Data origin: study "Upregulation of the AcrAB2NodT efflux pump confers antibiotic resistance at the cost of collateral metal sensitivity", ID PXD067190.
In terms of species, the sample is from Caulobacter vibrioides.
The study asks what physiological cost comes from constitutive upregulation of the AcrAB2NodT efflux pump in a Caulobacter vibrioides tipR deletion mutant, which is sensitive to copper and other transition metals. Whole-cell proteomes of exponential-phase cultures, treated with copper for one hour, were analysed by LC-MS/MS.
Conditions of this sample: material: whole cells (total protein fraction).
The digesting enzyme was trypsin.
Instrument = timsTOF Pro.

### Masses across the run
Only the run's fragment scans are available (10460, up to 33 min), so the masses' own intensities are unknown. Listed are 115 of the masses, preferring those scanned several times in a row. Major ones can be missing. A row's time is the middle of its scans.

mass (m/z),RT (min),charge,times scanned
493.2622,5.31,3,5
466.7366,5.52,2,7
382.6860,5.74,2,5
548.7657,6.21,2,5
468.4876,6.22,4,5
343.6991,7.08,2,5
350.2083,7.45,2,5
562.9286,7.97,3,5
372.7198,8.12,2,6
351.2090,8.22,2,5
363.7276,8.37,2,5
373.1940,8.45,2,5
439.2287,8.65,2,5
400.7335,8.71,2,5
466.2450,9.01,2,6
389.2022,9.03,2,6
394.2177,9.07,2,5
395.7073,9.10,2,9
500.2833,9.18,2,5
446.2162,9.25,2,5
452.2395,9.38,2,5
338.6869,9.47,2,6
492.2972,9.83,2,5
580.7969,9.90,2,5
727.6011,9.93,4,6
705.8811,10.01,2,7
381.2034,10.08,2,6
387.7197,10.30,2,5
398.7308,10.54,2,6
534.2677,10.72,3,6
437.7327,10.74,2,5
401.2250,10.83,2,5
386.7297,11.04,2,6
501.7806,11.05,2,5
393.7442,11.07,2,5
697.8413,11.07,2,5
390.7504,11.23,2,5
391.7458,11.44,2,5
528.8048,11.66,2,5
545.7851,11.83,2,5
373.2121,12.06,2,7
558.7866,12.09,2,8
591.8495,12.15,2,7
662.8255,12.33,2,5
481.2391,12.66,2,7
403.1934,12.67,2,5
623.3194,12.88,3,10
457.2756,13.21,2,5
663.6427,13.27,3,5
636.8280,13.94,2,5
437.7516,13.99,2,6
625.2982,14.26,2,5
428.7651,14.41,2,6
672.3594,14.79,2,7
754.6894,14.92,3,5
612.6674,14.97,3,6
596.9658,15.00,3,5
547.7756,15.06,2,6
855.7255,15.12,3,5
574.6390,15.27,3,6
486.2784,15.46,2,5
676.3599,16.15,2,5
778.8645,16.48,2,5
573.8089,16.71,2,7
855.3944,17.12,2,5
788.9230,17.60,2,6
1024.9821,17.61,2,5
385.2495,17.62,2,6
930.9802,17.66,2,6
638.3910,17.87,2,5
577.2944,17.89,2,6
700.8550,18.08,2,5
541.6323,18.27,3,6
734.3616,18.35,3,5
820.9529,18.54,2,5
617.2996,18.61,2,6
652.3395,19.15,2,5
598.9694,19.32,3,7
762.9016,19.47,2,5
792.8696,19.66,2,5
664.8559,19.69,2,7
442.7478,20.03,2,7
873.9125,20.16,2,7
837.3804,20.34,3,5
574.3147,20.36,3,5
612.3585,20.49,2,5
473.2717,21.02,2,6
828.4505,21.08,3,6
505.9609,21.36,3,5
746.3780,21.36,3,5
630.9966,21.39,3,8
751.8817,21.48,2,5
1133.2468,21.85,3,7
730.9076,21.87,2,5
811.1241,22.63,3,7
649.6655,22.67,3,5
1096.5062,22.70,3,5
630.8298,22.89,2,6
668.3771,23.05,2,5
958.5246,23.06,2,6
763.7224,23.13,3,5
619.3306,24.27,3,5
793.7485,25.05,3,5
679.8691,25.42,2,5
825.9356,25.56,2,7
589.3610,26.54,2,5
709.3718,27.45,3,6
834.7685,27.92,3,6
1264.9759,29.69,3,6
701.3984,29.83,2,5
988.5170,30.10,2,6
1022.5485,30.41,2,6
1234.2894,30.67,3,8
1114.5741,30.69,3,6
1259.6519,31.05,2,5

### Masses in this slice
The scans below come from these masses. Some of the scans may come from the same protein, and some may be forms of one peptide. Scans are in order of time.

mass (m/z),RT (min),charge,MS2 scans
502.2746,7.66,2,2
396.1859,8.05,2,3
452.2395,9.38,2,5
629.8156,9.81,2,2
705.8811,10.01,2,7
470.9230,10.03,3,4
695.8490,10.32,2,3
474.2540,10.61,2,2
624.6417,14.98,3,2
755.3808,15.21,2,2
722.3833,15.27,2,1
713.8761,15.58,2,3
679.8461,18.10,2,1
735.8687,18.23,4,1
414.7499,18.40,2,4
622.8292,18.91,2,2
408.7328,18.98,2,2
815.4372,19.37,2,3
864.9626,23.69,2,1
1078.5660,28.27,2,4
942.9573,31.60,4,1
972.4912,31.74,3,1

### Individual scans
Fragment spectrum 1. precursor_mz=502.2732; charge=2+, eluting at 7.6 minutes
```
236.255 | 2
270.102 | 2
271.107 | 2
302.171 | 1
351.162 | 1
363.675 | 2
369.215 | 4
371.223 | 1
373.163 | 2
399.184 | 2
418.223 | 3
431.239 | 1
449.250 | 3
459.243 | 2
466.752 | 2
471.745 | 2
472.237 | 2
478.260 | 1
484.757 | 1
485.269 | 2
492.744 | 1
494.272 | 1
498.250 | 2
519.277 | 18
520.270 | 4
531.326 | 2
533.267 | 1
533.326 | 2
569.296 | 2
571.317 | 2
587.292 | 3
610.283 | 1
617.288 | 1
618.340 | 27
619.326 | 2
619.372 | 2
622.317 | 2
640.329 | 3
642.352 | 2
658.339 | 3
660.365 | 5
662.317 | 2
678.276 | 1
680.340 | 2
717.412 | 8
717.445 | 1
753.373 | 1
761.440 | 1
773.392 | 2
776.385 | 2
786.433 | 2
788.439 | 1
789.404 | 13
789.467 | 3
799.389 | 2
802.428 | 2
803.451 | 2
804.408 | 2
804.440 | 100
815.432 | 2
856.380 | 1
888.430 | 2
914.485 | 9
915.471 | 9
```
Hits: {"AQSVVTEAAK": "99%"}
From: OmpA family protein (CC_3494, Q9A2R2)
Peak labels:
* 418.22 = y4
* 519.28 = y5
* 618.34 = y6
* 717.41 = y7
* 804.44 = y8
* 466.75 = y9++
* 485.27 = b5
* 786.43 = y8-H2O
* 914.49 = y9-H2O
* 915.47 = y9-NH3

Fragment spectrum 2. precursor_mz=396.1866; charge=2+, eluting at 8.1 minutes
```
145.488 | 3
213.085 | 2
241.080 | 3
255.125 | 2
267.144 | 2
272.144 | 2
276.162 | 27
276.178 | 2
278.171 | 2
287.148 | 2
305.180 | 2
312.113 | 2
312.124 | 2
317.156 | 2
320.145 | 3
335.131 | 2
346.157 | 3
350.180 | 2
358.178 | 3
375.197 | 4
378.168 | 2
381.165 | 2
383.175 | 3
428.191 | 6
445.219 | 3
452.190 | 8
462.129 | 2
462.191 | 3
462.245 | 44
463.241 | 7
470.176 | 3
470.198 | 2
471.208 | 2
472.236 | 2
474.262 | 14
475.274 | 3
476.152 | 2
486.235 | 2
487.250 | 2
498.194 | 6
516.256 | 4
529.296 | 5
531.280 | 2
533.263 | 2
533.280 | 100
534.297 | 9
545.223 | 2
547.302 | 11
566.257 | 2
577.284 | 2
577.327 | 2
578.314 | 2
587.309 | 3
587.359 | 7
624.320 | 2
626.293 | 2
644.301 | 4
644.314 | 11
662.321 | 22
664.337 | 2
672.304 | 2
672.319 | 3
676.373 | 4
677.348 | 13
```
Hits: {"EMGAVRE": "55%"}
From: 3-oxoacyl-[acyl-carrier-protein] synthase 1 (CC_3719, Q9A247), if the peptide is right
Peak labels:
* 474.26 = y4
* 531.28 = y5
* 662.32 = y6
* 644.31 = b6
* 470.20 = b5-H2O

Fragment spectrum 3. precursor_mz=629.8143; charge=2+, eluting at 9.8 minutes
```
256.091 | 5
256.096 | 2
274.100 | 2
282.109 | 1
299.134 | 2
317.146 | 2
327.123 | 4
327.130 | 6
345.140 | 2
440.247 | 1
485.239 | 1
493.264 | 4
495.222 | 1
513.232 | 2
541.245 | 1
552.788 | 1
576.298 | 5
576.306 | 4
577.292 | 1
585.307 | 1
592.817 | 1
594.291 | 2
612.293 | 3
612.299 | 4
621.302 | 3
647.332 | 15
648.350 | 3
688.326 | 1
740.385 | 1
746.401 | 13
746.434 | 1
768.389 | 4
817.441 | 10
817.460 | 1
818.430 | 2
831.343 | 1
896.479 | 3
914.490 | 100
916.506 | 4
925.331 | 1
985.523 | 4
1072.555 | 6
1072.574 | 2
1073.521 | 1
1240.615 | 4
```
Hits: {"GESAPAVATGDGVK": "99%"}
From: OmpA family protein (CC_3494, Q9A2R2)
Peak labels:
* 576.30 = y6
* 647.33 = y7
* 746.40 = y8
* 817.44 = y9
* 914.49 = y10
* 985.52 = y11
* 493.26 = y11++
* 1072.56 = y12
* 274.10 = b3
* 345.14 = b4
* 513.23 = b6
* 612.30 = b7
* 896.48 = y10-H2O
* 256.09 = b3-H2O
* 327.13 = b4-H2O
* 495.22 = b6-H2O
* 594.29 = b7-H2O
* 317.15 = a4
* 621.30 = precursor-NH3++
* 440.25 = internal-PAVAT

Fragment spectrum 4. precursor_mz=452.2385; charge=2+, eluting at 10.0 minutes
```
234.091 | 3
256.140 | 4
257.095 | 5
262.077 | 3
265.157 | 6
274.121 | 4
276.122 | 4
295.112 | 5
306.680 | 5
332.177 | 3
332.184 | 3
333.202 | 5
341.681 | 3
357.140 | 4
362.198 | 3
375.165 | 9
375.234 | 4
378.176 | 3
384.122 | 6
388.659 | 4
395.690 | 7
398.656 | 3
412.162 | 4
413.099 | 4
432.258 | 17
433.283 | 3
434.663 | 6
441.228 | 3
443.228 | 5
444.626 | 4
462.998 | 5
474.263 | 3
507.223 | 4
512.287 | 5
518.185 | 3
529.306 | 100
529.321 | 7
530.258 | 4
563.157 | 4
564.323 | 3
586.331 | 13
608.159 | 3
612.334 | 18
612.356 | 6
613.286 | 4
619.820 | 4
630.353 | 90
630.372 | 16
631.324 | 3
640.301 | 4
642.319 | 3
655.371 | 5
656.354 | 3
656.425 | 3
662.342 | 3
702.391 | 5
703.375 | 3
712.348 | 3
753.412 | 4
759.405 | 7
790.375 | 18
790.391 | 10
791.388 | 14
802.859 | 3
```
Hits: {"LC[Carbamidomethyl]TPGVTR": "98%"}
From: OmpA family protein (CC_3494, Q9A2R2)
Peak labels:
* 375.23 = y3
* 432.26 = y4
* 529.31 = y5
* 265.16 = y5++
* 630.35 = y6
* 790.39 = y7
* 395.69 = y7++
* 274.12 = b2
* 375.17 = b3
* 512.29 = y5-NH3
* 306.68 = y6-H2O++
* 443.23 = precursor-H2O++

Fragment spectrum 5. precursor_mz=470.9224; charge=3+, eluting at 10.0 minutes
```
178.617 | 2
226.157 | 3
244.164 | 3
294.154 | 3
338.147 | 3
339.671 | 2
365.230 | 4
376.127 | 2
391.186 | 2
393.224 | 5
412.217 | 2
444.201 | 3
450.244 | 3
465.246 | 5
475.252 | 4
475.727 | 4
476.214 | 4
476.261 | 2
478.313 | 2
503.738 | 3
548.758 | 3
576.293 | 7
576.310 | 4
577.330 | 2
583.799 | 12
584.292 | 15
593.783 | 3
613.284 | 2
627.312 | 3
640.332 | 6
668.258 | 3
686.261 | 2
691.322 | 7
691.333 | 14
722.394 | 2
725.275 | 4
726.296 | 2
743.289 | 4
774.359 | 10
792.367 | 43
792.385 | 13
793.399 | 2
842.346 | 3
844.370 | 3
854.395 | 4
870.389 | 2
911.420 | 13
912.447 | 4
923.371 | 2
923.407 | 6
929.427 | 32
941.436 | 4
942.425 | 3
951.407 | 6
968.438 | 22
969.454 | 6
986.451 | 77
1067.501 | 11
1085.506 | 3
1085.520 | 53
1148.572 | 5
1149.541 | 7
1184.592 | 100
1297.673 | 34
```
Hits: {"IIVVGHTDTSGSPK": "99%"}
From: OmpA family protein (CC_3494, Q9A2R2)
Peak labels:
* 244.16 = y2
* 475.25 = y5
* 576.29 = y6
* 691.32 = y7
* 792.37 = y8
* 929.43 = y9
* 986.45 = y10
* 1085.52 = y11
* 1184.59 = y12
* 1297.67 = y13
* 774.36 = y8-H2O
* 911.42 = y9-H2O
* 968.44 = y10-H2O
* 1067.50 = y11-H2O
* 583.80 = y12-H2O++
* 584.29 = y12-NH3++
* 640.33 = y13-H2O++
* 465.25 = precursor-NH3+++
* 294.15 = internal-VGH
* 393.22 = internal-VVGH

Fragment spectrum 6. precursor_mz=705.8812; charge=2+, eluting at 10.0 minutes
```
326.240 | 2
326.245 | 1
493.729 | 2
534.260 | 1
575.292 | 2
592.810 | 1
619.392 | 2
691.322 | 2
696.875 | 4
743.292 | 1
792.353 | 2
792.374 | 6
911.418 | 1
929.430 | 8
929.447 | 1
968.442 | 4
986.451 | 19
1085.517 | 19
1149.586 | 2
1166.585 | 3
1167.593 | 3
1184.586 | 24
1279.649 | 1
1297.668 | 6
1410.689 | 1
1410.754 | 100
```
Same neutral mass as scan 5, at another charge and at about the same time. The peaks in common include that scan's y7, y8, y9, y10, y11, y12 and y13.
Hits: {"IIVVGHTDTSGSPK": "99%"}
From: OmpA family protein (CC_3494, Q9A2R2)
Peak labels:
* 691.32 = y7
* 792.37 = y8
* 929.43 = y9
* 986.45 = y10
* 493.73 = y10++
* 1085.52 = y11
* 1184.59 = y12
* 1297.67 = y13
* 326.25 = b3
* 619.39 = b6
* 1167.59 = b12
* 911.42 = y9-H2O
* 968.44 = y10-H2O
* 534.26 = y11-H2O++
* 1166.59 = y12-H2O
* 1279.65 = y13-H2O
* 1149.59 = b12-H2O
* 575.29 = b12-H2O++
* 696.88 = precursor-H2O++
* 1410.75 = precursor

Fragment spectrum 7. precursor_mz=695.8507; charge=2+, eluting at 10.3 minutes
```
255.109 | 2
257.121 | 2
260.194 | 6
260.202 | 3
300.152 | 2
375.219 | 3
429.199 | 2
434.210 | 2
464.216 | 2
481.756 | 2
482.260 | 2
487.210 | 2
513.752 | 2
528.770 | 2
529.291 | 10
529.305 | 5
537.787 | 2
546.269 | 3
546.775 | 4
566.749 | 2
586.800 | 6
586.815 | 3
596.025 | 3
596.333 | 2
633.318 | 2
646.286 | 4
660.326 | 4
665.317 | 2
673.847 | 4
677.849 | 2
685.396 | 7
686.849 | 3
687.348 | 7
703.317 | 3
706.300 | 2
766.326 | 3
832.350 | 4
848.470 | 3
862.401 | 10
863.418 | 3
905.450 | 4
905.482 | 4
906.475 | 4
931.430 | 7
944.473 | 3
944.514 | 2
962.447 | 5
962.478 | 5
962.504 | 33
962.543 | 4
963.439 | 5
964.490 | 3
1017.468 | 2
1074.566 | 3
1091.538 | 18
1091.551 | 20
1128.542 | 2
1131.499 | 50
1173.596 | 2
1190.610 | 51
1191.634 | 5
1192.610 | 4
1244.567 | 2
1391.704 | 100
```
Hits: {"AEVEGGYRPGDLK": "99%"}
From: OmpA family protein (CC_3494, Q9A2R2)
Peak labels:
* 260.19 = y2
* 375.22 = y3
* 529.29 = y5
* 685.40 = y6
* 848.47 = y7
* 905.48 = y8
* 962.50 = y9
* 481.76 = y9++
* 1091.55 = y10
* 546.27 = y10++
* 1190.61 = y11
* 660.33 = y12++
* 300.15 = b3
* 429.20 = b4
* 706.30 = b7
* 862.40 = b8
* 1131.50 = b11
* 1244.57 = b12
* 944.47 = y9-H2O
* 1173.60 = y11-NH3
* 586.80 = y11-H2O++
* 686.85 = precursor-H2O++
* 687.35 = precursor-NH3++
* 434.21 = internal-GGYR
* 482.26 = y9++ isotope
* 546.78 = y10++ isotope

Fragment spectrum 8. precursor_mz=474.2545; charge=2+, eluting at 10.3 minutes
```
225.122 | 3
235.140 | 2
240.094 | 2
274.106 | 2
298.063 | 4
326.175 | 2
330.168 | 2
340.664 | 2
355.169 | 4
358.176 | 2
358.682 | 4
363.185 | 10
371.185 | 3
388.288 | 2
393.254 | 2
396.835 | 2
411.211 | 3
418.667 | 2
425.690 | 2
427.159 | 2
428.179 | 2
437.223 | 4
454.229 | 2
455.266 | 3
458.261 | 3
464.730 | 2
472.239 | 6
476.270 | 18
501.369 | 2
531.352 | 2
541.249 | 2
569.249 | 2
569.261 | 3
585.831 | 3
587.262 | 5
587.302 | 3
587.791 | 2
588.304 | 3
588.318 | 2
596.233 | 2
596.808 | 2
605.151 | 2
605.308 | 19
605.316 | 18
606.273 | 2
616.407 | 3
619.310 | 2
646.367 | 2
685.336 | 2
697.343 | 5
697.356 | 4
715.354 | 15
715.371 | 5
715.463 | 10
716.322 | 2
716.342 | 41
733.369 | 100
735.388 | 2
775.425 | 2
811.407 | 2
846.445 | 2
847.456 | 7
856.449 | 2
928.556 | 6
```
Hits: {"TIQELTDK": "99%"}
From: Sterol-binding protein (B7Z12_15040, A0A258CZU8)
Peak labels:
* 363.19 = y3
* 476.27 = y4
* 605.32 = y5
* 733.37 = y6
* 846.45 = y7
* 472.24 = b4
* 458.26 = y4-H2O
* 587.30 = y5-H2O
* 715.35 = y6-H2O
* 716.34 = y6-NH3
* 326.18 = b3-NH3
* 454.23 = b4-H2O

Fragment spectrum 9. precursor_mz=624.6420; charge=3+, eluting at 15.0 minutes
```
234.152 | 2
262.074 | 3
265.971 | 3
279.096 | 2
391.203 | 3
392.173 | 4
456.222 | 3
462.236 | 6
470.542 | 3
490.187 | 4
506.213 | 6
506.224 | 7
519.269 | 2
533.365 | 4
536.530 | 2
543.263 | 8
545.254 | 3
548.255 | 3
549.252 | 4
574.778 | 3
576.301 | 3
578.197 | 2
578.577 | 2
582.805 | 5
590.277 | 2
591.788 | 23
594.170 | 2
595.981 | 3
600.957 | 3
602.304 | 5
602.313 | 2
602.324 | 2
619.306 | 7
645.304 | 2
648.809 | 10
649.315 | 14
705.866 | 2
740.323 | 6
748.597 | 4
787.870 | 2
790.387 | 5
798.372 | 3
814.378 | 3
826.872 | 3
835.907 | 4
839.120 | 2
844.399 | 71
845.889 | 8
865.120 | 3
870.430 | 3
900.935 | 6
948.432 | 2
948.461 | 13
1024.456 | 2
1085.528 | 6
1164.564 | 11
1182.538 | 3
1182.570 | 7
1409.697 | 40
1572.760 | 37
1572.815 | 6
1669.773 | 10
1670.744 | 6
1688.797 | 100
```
Hits: {"AIDYLNPHGTSTPVGDSK": "99%"}
From: 3-oxoacyl-[acyl-carrier-protein] synthase 1 (CC_3719, Q9A247)
Peak labels:
* 602.31 = y6
* 790.39 = y8
* 948.46 = y10
* 1085.53 = y11
* 543.26 = y11++
* 1182.57 = y12
* 591.79 = y12++
* 648.81 = y13++
* 1409.70 = y14
* 1572.76 = y15
* 844.40 = y16++
* 900.94 = y17++
* 576.30 = b5
* 1164.56 = y12-H2O
* 1669.77 = y16-H2O
* 1670.74 = y16-NH3
* 279.10 = internal-DY
* 506.22 = internal-DYLN
* 649.32 = y13++ isotope

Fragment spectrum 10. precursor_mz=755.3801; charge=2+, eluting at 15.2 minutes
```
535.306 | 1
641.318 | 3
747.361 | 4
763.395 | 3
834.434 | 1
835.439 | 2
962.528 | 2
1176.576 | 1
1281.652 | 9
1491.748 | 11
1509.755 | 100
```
Hits: {"EVFGDKAPMISSTK": "90%"}
From: 3-oxoacyl-[acyl-carrier-protein] synthase 1 (CC_3719, Q9A247)
Peak labels:
* 535.31 = y5
* 763.40 = y7
* 834.43 = y8
* 962.53 = y9
* 1281.65 = y12
* 641.32 = y12++
* 747.36 = b7
* 1509.76 = precursor

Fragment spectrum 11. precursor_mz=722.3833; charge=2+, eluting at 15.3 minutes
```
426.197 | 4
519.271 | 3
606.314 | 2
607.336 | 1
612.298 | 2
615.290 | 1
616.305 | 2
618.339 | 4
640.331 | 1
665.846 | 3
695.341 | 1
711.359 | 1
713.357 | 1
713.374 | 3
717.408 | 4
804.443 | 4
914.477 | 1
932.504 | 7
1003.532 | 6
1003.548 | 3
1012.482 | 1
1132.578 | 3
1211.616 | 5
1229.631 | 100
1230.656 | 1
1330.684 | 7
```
Compared with scan 1, the neutral mass is about 440.22 Da heavier. Recurring here: that scan's y5, y6, y7 and y8.
Hits: {"LTPEAQSVVTEAAK": "99%"}
From: OmpA family protein (CC_3494, Q9A2R2)
Peak labels:
* 519.27 = y5
* 618.34 = y6
* 717.41 = y7
* 804.44 = y8
* 932.50 = y9
* 1003.55 = y10
* 1132.58 = y11
* 1229.63 = y12
* 1330.68 = y13
* 665.85 = y13++
* 640.33 = b6
* 914.48 = y9-H2O
* 1211.62 = y12-H2O
* 606.31 = y12-H2O++
* 713.37 = precursor-H2O++
* 426.20 = internal-PEAQ
* 612.30 = internal-PEAQSV

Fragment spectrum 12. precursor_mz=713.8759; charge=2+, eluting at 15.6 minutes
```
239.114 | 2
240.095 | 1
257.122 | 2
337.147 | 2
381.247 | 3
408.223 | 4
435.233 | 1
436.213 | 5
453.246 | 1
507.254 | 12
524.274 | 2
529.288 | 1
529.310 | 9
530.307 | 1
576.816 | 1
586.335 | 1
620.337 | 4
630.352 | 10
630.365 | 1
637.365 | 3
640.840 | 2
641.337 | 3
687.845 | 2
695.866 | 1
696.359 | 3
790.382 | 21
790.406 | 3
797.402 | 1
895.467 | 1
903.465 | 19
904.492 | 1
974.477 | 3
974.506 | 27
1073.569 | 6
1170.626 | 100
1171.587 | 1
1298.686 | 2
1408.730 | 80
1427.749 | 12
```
Compared with scan 4, this peptide measures about 523.27 Da heavier. The peaks in common include that scan's y5, y6 and y7. Moved by the same mass: scan 4's b2 to 797.40 (b7 here).
Hits: {"QQPVALC[Carbamidomethyl]TPGVTR": "99%"}
From: OmpA family protein (CC_3494, Q9A2R2)
Peak labels:
* 529.31 = y5
* 630.35 = y6
* 790.38 = y7
* 903.47 = y8
* 974.51 = y9
* 1073.57 = y10
* 1170.63 = y11
* 1298.69 = y12
* 257.12 = b2
* 453.25 = b4
* 524.27 = b5
* 637.37 = b6
* 797.40 = b7
* 576.82 = y11-H2O++
* 640.84 = y12-H2O++
* 641.34 = y12-NH3++
* 239.11 = b2-H2O
* 240.10 = b2-NH3
* 337.15 = b3-NH3
* 435.23 = b4-H2O
* 436.21 = b4-NH3
* 507.25 = b5-NH3
* 620.34 = b6-NH3
* 381.25 = internal-PVAL

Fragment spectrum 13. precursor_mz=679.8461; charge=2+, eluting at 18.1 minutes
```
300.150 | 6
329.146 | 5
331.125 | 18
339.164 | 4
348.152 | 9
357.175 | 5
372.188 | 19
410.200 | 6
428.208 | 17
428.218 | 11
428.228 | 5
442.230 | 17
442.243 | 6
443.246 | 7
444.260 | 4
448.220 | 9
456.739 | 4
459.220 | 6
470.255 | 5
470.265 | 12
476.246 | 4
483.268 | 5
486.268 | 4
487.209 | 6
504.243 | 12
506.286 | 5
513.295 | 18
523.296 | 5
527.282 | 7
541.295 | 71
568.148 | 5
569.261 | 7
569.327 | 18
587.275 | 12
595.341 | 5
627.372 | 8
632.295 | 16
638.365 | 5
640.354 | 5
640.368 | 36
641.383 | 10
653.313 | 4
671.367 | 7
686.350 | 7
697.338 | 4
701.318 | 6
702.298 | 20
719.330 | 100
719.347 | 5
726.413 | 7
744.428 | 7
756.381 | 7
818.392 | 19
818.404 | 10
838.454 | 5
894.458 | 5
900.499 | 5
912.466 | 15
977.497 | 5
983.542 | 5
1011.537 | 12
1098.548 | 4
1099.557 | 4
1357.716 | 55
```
Hits: {"AVADALVSQGVSQN": "99%"}
From: OmpA family protein (CC_3494, Q9A2R2)
Peak labels:
* 348.15 = y3
* 504.24 = y5
* 632.30 = y6
* 719.33 = y7
* 818.40 = y8
* 357.18 = b4
* 428.22 = b5
* 541.30 = b6
* 640.37 = b7
* 912.47 = b10
* 1011.54 = b11
* 331.13 = y3-NH3
* 487.21 = y5-NH3
* 701.32 = y7-H2O
* 702.30 = y7-NH3
* 1099.56 = y11-H2O
* 339.16 = b4-H2O
* 410.20 = b5-H2O
* 523.30 = b6-H2O
* 894.46 = b10-H2O
* 372.19 = internal-VSQG

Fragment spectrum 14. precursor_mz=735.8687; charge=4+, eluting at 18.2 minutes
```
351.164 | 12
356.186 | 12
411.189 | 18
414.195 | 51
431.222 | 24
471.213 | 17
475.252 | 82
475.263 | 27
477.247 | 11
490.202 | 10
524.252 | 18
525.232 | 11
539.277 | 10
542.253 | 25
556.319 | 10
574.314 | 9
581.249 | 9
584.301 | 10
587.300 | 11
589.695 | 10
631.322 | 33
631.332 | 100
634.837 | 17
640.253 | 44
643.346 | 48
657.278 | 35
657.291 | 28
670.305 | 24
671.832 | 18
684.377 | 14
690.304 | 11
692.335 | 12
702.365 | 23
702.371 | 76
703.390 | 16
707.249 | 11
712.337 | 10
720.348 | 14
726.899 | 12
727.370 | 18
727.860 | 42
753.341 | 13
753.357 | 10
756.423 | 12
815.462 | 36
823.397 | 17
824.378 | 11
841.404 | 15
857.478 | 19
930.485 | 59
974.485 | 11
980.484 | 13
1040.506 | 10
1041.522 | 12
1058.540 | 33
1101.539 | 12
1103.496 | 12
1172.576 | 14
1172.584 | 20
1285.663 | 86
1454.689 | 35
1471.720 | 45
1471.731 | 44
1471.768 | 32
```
Hits: unidentified

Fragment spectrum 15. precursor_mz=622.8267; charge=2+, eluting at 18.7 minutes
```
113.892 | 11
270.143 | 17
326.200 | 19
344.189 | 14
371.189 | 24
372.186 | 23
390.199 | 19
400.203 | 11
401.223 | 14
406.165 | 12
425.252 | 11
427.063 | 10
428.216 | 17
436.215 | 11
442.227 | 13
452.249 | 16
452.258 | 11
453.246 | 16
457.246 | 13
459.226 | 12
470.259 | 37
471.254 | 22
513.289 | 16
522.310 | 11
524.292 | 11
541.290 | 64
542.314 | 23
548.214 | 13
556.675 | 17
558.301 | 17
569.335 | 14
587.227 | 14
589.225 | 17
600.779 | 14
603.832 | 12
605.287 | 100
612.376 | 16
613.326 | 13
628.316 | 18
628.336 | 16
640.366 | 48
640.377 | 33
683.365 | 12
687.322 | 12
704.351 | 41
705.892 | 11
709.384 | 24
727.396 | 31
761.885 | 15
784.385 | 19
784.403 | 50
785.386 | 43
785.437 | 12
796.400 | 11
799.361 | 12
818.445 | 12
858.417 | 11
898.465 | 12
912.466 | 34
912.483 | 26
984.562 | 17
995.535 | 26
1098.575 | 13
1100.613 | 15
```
Compared with scan 13, this peptide measures about 114.04 Da lighter. The peaks in common include that scan's b5, b6, b7 and b10. Shifted by that mass: scan 13's y5 to 390.20 (y4 here), y7 to 605.29 (y6 here), y8 to 704.35 (y7 here).
Hits: {"AVADALVSQGVSQ": "99%"}
From: OmpA family protein (CC_3494, Q9A2R2)
Peak labels:
* 390.20 = y4
* 605.29 = y6
* 704.35 = y7
* 428.22 = b5
* 541.29 = b6
* 640.37 = b7
* 727.40 = b8
* 912.48 = b10
* 1098.58 = b12
* 372.19 = y4-H2O
* 687.32 = y7-NH3
* 709.38 = b8-H2O
* 371.19 = internal-ADAL

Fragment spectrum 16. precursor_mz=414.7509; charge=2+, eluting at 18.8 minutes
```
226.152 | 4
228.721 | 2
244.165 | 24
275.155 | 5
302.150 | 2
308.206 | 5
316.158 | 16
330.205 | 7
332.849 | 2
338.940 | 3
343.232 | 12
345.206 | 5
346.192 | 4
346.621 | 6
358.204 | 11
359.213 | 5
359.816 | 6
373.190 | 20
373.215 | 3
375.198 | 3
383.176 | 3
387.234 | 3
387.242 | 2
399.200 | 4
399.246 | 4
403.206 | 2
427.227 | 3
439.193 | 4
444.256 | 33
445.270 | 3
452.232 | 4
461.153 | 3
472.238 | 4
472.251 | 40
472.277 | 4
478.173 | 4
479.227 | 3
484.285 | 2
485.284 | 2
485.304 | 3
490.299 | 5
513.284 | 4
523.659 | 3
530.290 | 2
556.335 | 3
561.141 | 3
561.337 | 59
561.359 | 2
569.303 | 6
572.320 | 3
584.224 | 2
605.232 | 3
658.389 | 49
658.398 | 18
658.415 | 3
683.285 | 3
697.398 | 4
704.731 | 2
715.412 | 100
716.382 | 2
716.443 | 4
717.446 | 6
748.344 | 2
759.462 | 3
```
Hits: {"IGPFAVPK": "98%"}
From: 3-oxoacyl-[acyl-carrier-protein] synthase 1 (CC_3719, Q9A247)
Peak labels:
* 244.17 = y2
* 343.23 = y3
* 561.34 = y5
* 658.39 = y6
* 715.41 = y7
* 226.15 = y2-H2O
* 302.15 = internal-GPF

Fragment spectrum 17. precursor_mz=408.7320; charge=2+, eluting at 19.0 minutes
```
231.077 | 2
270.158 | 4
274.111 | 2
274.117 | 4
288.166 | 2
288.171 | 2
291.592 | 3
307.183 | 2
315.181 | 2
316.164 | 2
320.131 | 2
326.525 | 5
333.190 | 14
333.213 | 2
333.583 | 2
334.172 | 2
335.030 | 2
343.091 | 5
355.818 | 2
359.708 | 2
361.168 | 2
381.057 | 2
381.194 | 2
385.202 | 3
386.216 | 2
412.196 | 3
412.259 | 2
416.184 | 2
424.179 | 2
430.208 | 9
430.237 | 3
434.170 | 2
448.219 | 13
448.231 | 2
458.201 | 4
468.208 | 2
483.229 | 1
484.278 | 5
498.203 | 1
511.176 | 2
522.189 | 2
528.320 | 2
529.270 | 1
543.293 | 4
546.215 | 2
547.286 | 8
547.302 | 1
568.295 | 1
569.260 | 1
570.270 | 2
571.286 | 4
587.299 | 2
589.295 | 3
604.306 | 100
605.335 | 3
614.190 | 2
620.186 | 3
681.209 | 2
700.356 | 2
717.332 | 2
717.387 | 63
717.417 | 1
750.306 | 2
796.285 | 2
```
Hits: {"VLGVDWK": "99%"}
From: OmpA family protein (CC_3494, Q9A2R2)
Peak labels:
* 333.19 = y2
* 448.22 = y3
* 547.29 = y4
* 604.31 = y5
* 717.39 = y6
* 484.28 = b5
* 315.18 = y2-H2O
* 316.16 = y2-NH3
* 430.21 = y3-H2O
* 529.27 = y4-H2O
* 700.36 = y6-NH3
* 458.20 = internal-GVDW

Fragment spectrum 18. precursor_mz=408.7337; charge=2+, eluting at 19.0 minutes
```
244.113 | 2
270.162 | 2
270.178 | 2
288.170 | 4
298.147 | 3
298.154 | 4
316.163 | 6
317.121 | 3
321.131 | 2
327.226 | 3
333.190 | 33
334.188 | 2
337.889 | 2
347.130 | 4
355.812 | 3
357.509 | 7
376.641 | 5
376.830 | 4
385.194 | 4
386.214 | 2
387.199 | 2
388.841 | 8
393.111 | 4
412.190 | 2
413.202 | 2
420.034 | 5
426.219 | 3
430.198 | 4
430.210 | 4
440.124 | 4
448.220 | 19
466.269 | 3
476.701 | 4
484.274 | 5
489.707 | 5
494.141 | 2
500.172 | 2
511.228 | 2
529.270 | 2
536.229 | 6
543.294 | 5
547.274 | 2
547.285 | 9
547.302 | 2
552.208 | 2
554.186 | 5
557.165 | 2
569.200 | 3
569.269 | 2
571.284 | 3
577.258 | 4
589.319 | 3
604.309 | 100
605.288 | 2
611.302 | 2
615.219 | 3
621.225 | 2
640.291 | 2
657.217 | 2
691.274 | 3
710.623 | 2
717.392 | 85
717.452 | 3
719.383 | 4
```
The same precursor as scan 17 and at about the same time. The peaks in common include that scan's b5, y2, y3, y4, y5 and y6.
Hits: {"VLGVDWK": "98%"}
From: OmpA family protein (CC_3494, Q9A2R2)
Peak labels:
* 333.19 = y2
* 448.22 = y3
* 547.29 = y4
* 604.31 = y5
* 717.39 = y6
* 270.18 = b3
* 484.27 = b5
* 316.16 = y2-NH3
* 430.21 = y3-H2O
* 529.27 = y4-H2O
* 466.27 = b5-H2O

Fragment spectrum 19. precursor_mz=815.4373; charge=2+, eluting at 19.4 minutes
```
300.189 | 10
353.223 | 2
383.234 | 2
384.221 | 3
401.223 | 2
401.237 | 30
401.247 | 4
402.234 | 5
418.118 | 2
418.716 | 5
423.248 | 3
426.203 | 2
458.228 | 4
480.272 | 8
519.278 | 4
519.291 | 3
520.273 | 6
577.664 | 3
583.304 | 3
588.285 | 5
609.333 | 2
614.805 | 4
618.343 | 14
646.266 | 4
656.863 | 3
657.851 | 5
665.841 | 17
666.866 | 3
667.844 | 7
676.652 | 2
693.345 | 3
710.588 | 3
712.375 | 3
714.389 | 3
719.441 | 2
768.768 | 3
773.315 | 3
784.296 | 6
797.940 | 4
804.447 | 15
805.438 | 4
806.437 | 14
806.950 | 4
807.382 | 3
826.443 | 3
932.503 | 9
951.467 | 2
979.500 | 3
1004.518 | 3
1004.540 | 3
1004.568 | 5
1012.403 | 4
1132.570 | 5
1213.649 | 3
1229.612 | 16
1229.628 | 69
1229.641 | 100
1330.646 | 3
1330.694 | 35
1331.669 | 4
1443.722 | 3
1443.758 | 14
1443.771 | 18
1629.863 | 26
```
Compared with scan 11, this peptide measures about 186.11 Da heavier. Recurring here: that scan's y5, y6, y8, y9, y11, y12, y13 and y13++. Moved by the same mass: that scan's b6 to 826.44 (b8 here).
Hits: {"SVLTPEAQSVVTEAAK": "99%"}
From: OmpA family protein (CC_3494, Q9A2R2)
Peak labels:
* 519.28 = y5
* 618.34 = y6
* 804.45 = y8
* 932.50 = y9
* 1132.57 = y11
* 1229.64 = y12
* 1330.69 = y13
* 665.84 = y13++
* 1443.77 = y14
* 300.19 = b3
* 401.24 = b4
* 826.44 = b8
* 383.23 = b4-H2O
* 480.27 = b5-H2O
* 609.33 = b6-H2O
* 806.44 = precursor-H2O++
* 1629.86 = precursor

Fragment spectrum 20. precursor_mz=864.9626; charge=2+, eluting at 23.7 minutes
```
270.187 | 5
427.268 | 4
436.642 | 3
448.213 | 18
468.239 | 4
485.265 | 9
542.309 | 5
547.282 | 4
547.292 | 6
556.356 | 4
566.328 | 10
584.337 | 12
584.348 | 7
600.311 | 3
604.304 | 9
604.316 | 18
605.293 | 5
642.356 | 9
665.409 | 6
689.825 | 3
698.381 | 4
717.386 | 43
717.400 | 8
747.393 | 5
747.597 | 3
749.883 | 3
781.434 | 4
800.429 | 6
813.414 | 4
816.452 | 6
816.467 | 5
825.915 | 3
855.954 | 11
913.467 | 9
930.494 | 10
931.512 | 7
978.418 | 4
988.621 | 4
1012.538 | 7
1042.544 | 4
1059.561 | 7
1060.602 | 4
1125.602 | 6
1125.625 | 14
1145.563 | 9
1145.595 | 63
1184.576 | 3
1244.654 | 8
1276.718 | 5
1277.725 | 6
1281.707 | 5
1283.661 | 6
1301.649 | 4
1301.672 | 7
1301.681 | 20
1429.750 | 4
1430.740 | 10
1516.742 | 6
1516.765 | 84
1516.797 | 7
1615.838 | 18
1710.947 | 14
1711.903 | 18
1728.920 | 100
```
Relative to scan 18, this peptide measures about 912.46 Da heavier. Recurring here: that scan's y3, y4, y5 and y6.
Hits: {"LVSQGVSQNVLGVDWK": "99%"}
From: OmpA family protein (CC_3494, Q9A2R2)
Peak labels:
* 448.21 = y3
* 547.29 = y4
* 604.30 = y5
* 717.39 = y6
* 816.47 = y7
* 930.49 = y8
* 1145.60 = y10
* 1244.65 = y11
* 1301.68 = y12
* 1429.75 = y13
* 1516.77 = y14
* 1615.84 = y15
* 485.27 = b5
* 584.34 = b6
* 913.47 = b9
* 1012.54 = b10
* 1125.63 = b11
* 1281.71 = b13
* 1283.66 = y12-H2O
* 749.88 = y14-H2O++
* 468.24 = b5-NH3
* 566.33 = b6-H2O
* 855.95 = precursor-H2O++
* 1728.92 = precursor

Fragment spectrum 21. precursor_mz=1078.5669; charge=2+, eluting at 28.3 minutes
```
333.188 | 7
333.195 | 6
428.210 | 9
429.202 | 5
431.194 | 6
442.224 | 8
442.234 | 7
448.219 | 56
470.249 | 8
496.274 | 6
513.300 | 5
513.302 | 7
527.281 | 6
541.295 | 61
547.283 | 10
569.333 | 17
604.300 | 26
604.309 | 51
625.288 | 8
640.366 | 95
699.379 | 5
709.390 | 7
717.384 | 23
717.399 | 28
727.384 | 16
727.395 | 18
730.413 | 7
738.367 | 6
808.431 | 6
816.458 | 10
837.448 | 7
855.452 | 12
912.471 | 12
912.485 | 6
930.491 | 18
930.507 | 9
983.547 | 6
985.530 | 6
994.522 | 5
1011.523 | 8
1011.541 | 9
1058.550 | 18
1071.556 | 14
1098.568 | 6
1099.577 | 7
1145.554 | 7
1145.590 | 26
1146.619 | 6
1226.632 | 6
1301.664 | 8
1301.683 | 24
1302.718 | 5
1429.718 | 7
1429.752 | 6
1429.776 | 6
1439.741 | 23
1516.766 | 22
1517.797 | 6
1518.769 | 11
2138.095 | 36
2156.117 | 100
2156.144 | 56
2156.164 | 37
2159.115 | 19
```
Against scan 20, the neutral mass is about 427.21 Da heavier. Shared peaks include scan 20's y5, y6, y7, y8, y10, y12, y13 and y14. Shifted by that mass: that scan's b5 to 912.49 (b10 here), b6 to 1011.54 (b11 here), b10 to 1439.74 (b15 here).
Hits: {"AVADALVSQGVSQNVLGVDWK": "99%"}
From: OmpA family protein (CC_3494, Q9A2R2)
Peak labels:
* 333.20 = y2
* 448.22 = y3
* 547.28 = y4
* 604.31 = y5
* 717.40 = y6
* 816.46 = y7
* 930.51 = y8
* 1058.55 = y9
* 1145.59 = y10
* 1301.68 = y12
* 1429.75 = y13
* 1516.77 = y14
* 808.43 = y15++
* 428.21 = b5
* 541.30 = b6
* 640.37 = b7
* 727.40 = b8
* 855.45 = b9
* 912.49 = b10
* 1011.54 = b11
* 1098.57 = b12
* 1226.63 = b13
* 1439.74 = b15
* 431.19 = y3-NH3
* 699.38 = y6-H2O
* 709.39 = b8-H2O
* 837.45 = b9-H2O
* 994.52 = b11-NH3
* 513.30 = a6
* 983.55 = a11
* 2156.12 = precursor
* 1099.58 = b12 isotope

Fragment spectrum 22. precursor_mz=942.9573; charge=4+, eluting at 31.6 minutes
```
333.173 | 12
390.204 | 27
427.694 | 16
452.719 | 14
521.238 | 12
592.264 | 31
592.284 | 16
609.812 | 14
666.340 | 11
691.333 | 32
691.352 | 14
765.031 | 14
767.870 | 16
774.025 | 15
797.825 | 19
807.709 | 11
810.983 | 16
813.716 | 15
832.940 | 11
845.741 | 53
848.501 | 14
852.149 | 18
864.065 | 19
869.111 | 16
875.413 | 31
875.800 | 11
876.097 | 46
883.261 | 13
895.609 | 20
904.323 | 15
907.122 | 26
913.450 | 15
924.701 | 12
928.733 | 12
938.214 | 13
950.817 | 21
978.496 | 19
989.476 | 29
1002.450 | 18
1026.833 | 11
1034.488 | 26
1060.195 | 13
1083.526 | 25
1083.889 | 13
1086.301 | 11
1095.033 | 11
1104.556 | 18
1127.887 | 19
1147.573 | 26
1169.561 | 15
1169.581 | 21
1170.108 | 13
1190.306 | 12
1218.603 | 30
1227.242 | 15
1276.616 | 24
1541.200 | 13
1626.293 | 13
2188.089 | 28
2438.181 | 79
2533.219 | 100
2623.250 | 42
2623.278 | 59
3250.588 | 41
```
Hits: {"DAGVIHIDGGSVTNEDKPADLTMTLALDDLVAMGEGK": "90%"}
From: Sterol-binding protein (B7Z12_15040, A0A258CZU8)
Peak labels:
* 333.17 = y3
* 390.20 = y4
* 521.24 = y5
* 592.28 = y6
* 691.35 = y7
* 1034.49 = y10
* 1147.57 = y11
* 1218.60 = y12
* 609.81 = y12++
* 666.34 = y13++
* 2438.18 = b24
* 950.82 = b28+++
* 1026.83 = b30+++
* 1083.53 = b32+++
* 2188.09 = b22-H2O
* 1095.03 = b22-NH3++
* 2533.22 = b25-H2O

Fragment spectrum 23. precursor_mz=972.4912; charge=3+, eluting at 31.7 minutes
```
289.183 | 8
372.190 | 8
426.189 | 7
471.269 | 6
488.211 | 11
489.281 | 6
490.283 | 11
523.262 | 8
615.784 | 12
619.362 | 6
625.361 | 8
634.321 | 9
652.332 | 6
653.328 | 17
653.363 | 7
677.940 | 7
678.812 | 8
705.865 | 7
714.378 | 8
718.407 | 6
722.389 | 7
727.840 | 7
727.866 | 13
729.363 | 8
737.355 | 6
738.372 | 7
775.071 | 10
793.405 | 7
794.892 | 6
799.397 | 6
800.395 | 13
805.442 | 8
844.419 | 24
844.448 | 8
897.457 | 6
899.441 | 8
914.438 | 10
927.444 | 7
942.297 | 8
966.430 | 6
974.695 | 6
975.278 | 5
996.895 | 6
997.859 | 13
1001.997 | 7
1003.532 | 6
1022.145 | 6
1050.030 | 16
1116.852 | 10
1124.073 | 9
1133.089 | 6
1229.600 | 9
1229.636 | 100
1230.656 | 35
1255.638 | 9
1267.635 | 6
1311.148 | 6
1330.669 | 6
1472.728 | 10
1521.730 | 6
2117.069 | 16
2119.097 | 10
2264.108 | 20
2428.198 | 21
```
Relative to scan 11, the neutral mass is about 1471.70 Da heavier. Shared peaks include scan 11's y10, y12 and y13.
Hits: {"EFIVYFPFDQSVLTPEAQSVVTEAAK": "90%"}
From: OmpA family protein (CC_3494, Q9A2R2)
Peak labels:
* 289.18 = y3
* 1003.53 = y10
* 1229.64 = y12
* 1330.67 = y13
* 722.39 = y14++
* 2117.07 = y20
* 2264.11 = y21
* 652.33 = b5
* 799.40 = b6
* 1472.73 = b12
* 1002.00 = y19-NH3++
* 1050.03 = y20-H2O++
* 1124.07 = y21-NH3++
* 1311.15 = y24-H2O++
* 372.19 = b3-H2O
* 471.27 = b4-H2O
* 634.32 = b5-H2O
* 488.21 = internal-PFDQ

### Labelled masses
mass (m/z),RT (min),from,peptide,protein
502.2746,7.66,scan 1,AQSVVTEAAK,OmpA family protein (Q9A2R2)
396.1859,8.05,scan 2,EMGAVRE (uncertain),"3-oxoacyl-[acyl-carrier-protein] synthase 1 (Q9A247), if the peptide is right"
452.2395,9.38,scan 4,LC[Carbamidomethyl]TPGVTR,OmpA family protein (Q9A2R2)
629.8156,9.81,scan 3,GESAPAVATGDGVK,OmpA family protein (Q9A2R2)
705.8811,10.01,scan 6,IIVVGHTDTSGSPK,OmpA family protein (Q9A2R2)
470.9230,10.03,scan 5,IIVVGHTDTSGSPK,OmpA family protein (Q9A2R2)
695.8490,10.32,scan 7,AEVEGGYRPGDLK,OmpA family protein (Q9A2R2)
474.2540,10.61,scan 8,TIQELTDK,Sterol-binding protein (A0A258CZU8)
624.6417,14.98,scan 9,AIDYLNPHGTSTPVGDSK,3-oxoacyl-[acyl-carrier-protein] synthase 1 (Q9A247)
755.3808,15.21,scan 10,EVFGDKAPMISSTK,3-oxoacyl-[acyl-carrier-protein] synthase 1 (Q9A247)
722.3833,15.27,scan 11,LTPEAQSVVTEAAK,OmpA family protein (Q9A2R2)
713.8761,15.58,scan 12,QQPVALC[Carbamidomethyl]TPGVTR,OmpA family protein (Q9A2R2)
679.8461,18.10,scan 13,AVADALVSQGVSQN,OmpA family protein (Q9A2R2)
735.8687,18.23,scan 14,unassigned,-
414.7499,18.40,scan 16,IGPFAVPK,3-oxoacyl-[acyl-carrier-protein] synthase 1 (Q9A247)
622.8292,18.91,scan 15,AVADALVSQGVSQ,OmpA family protein (Q9A2R2)
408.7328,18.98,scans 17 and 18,VLGVDWK,OmpA family protein (Q9A2R2)
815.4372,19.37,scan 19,SVLTPEAQSVVTEAAK,OmpA family protein (Q9A2R2)
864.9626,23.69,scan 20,LVSQGVSQNVLGVDWK,OmpA family protein (Q9A2R2)
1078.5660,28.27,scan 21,AVADALVSQGVSQNVLGVDWK,OmpA family protein (Q9A2R2)
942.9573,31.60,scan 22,DAGVIHIDGGSVTNEDKPADLTMTLALDDLVAMGEGK,Sterol-binding protein (A0A258CZU8)
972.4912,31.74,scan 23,EFIVYFPFDQSVLTPEAQSVVTEAAK,OmpA family protein (Q9A2R2)

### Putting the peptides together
- Scans 1, 3, 4, 5, 6, 7, 11, 12, 13, 15, 17, 18, 19, 20, 21 and 23: 14 peptides of OmpA family protein (CC_3494, Q9A2R2). These scans cover residues 129-141, 150-162, 342-367, 377-390 and 402-436 of its 449 residues.
- Scans 8 and 22: 2 peptides of Sterol-binding protein (B7Z12_15040, A0A258CZU8). These scans cover residues 3-10 and 31-67 of its 102 residues.
- Scans 9, 10 and 16: 3 peptides of 3-oxoacyl-[acyl-carrier-protein] synthase 1 (CC_3719, Q9A247). These scans cover residues 127-134, 290-307 and 314-327 of its 403 residues. Scan 2 may belong here too.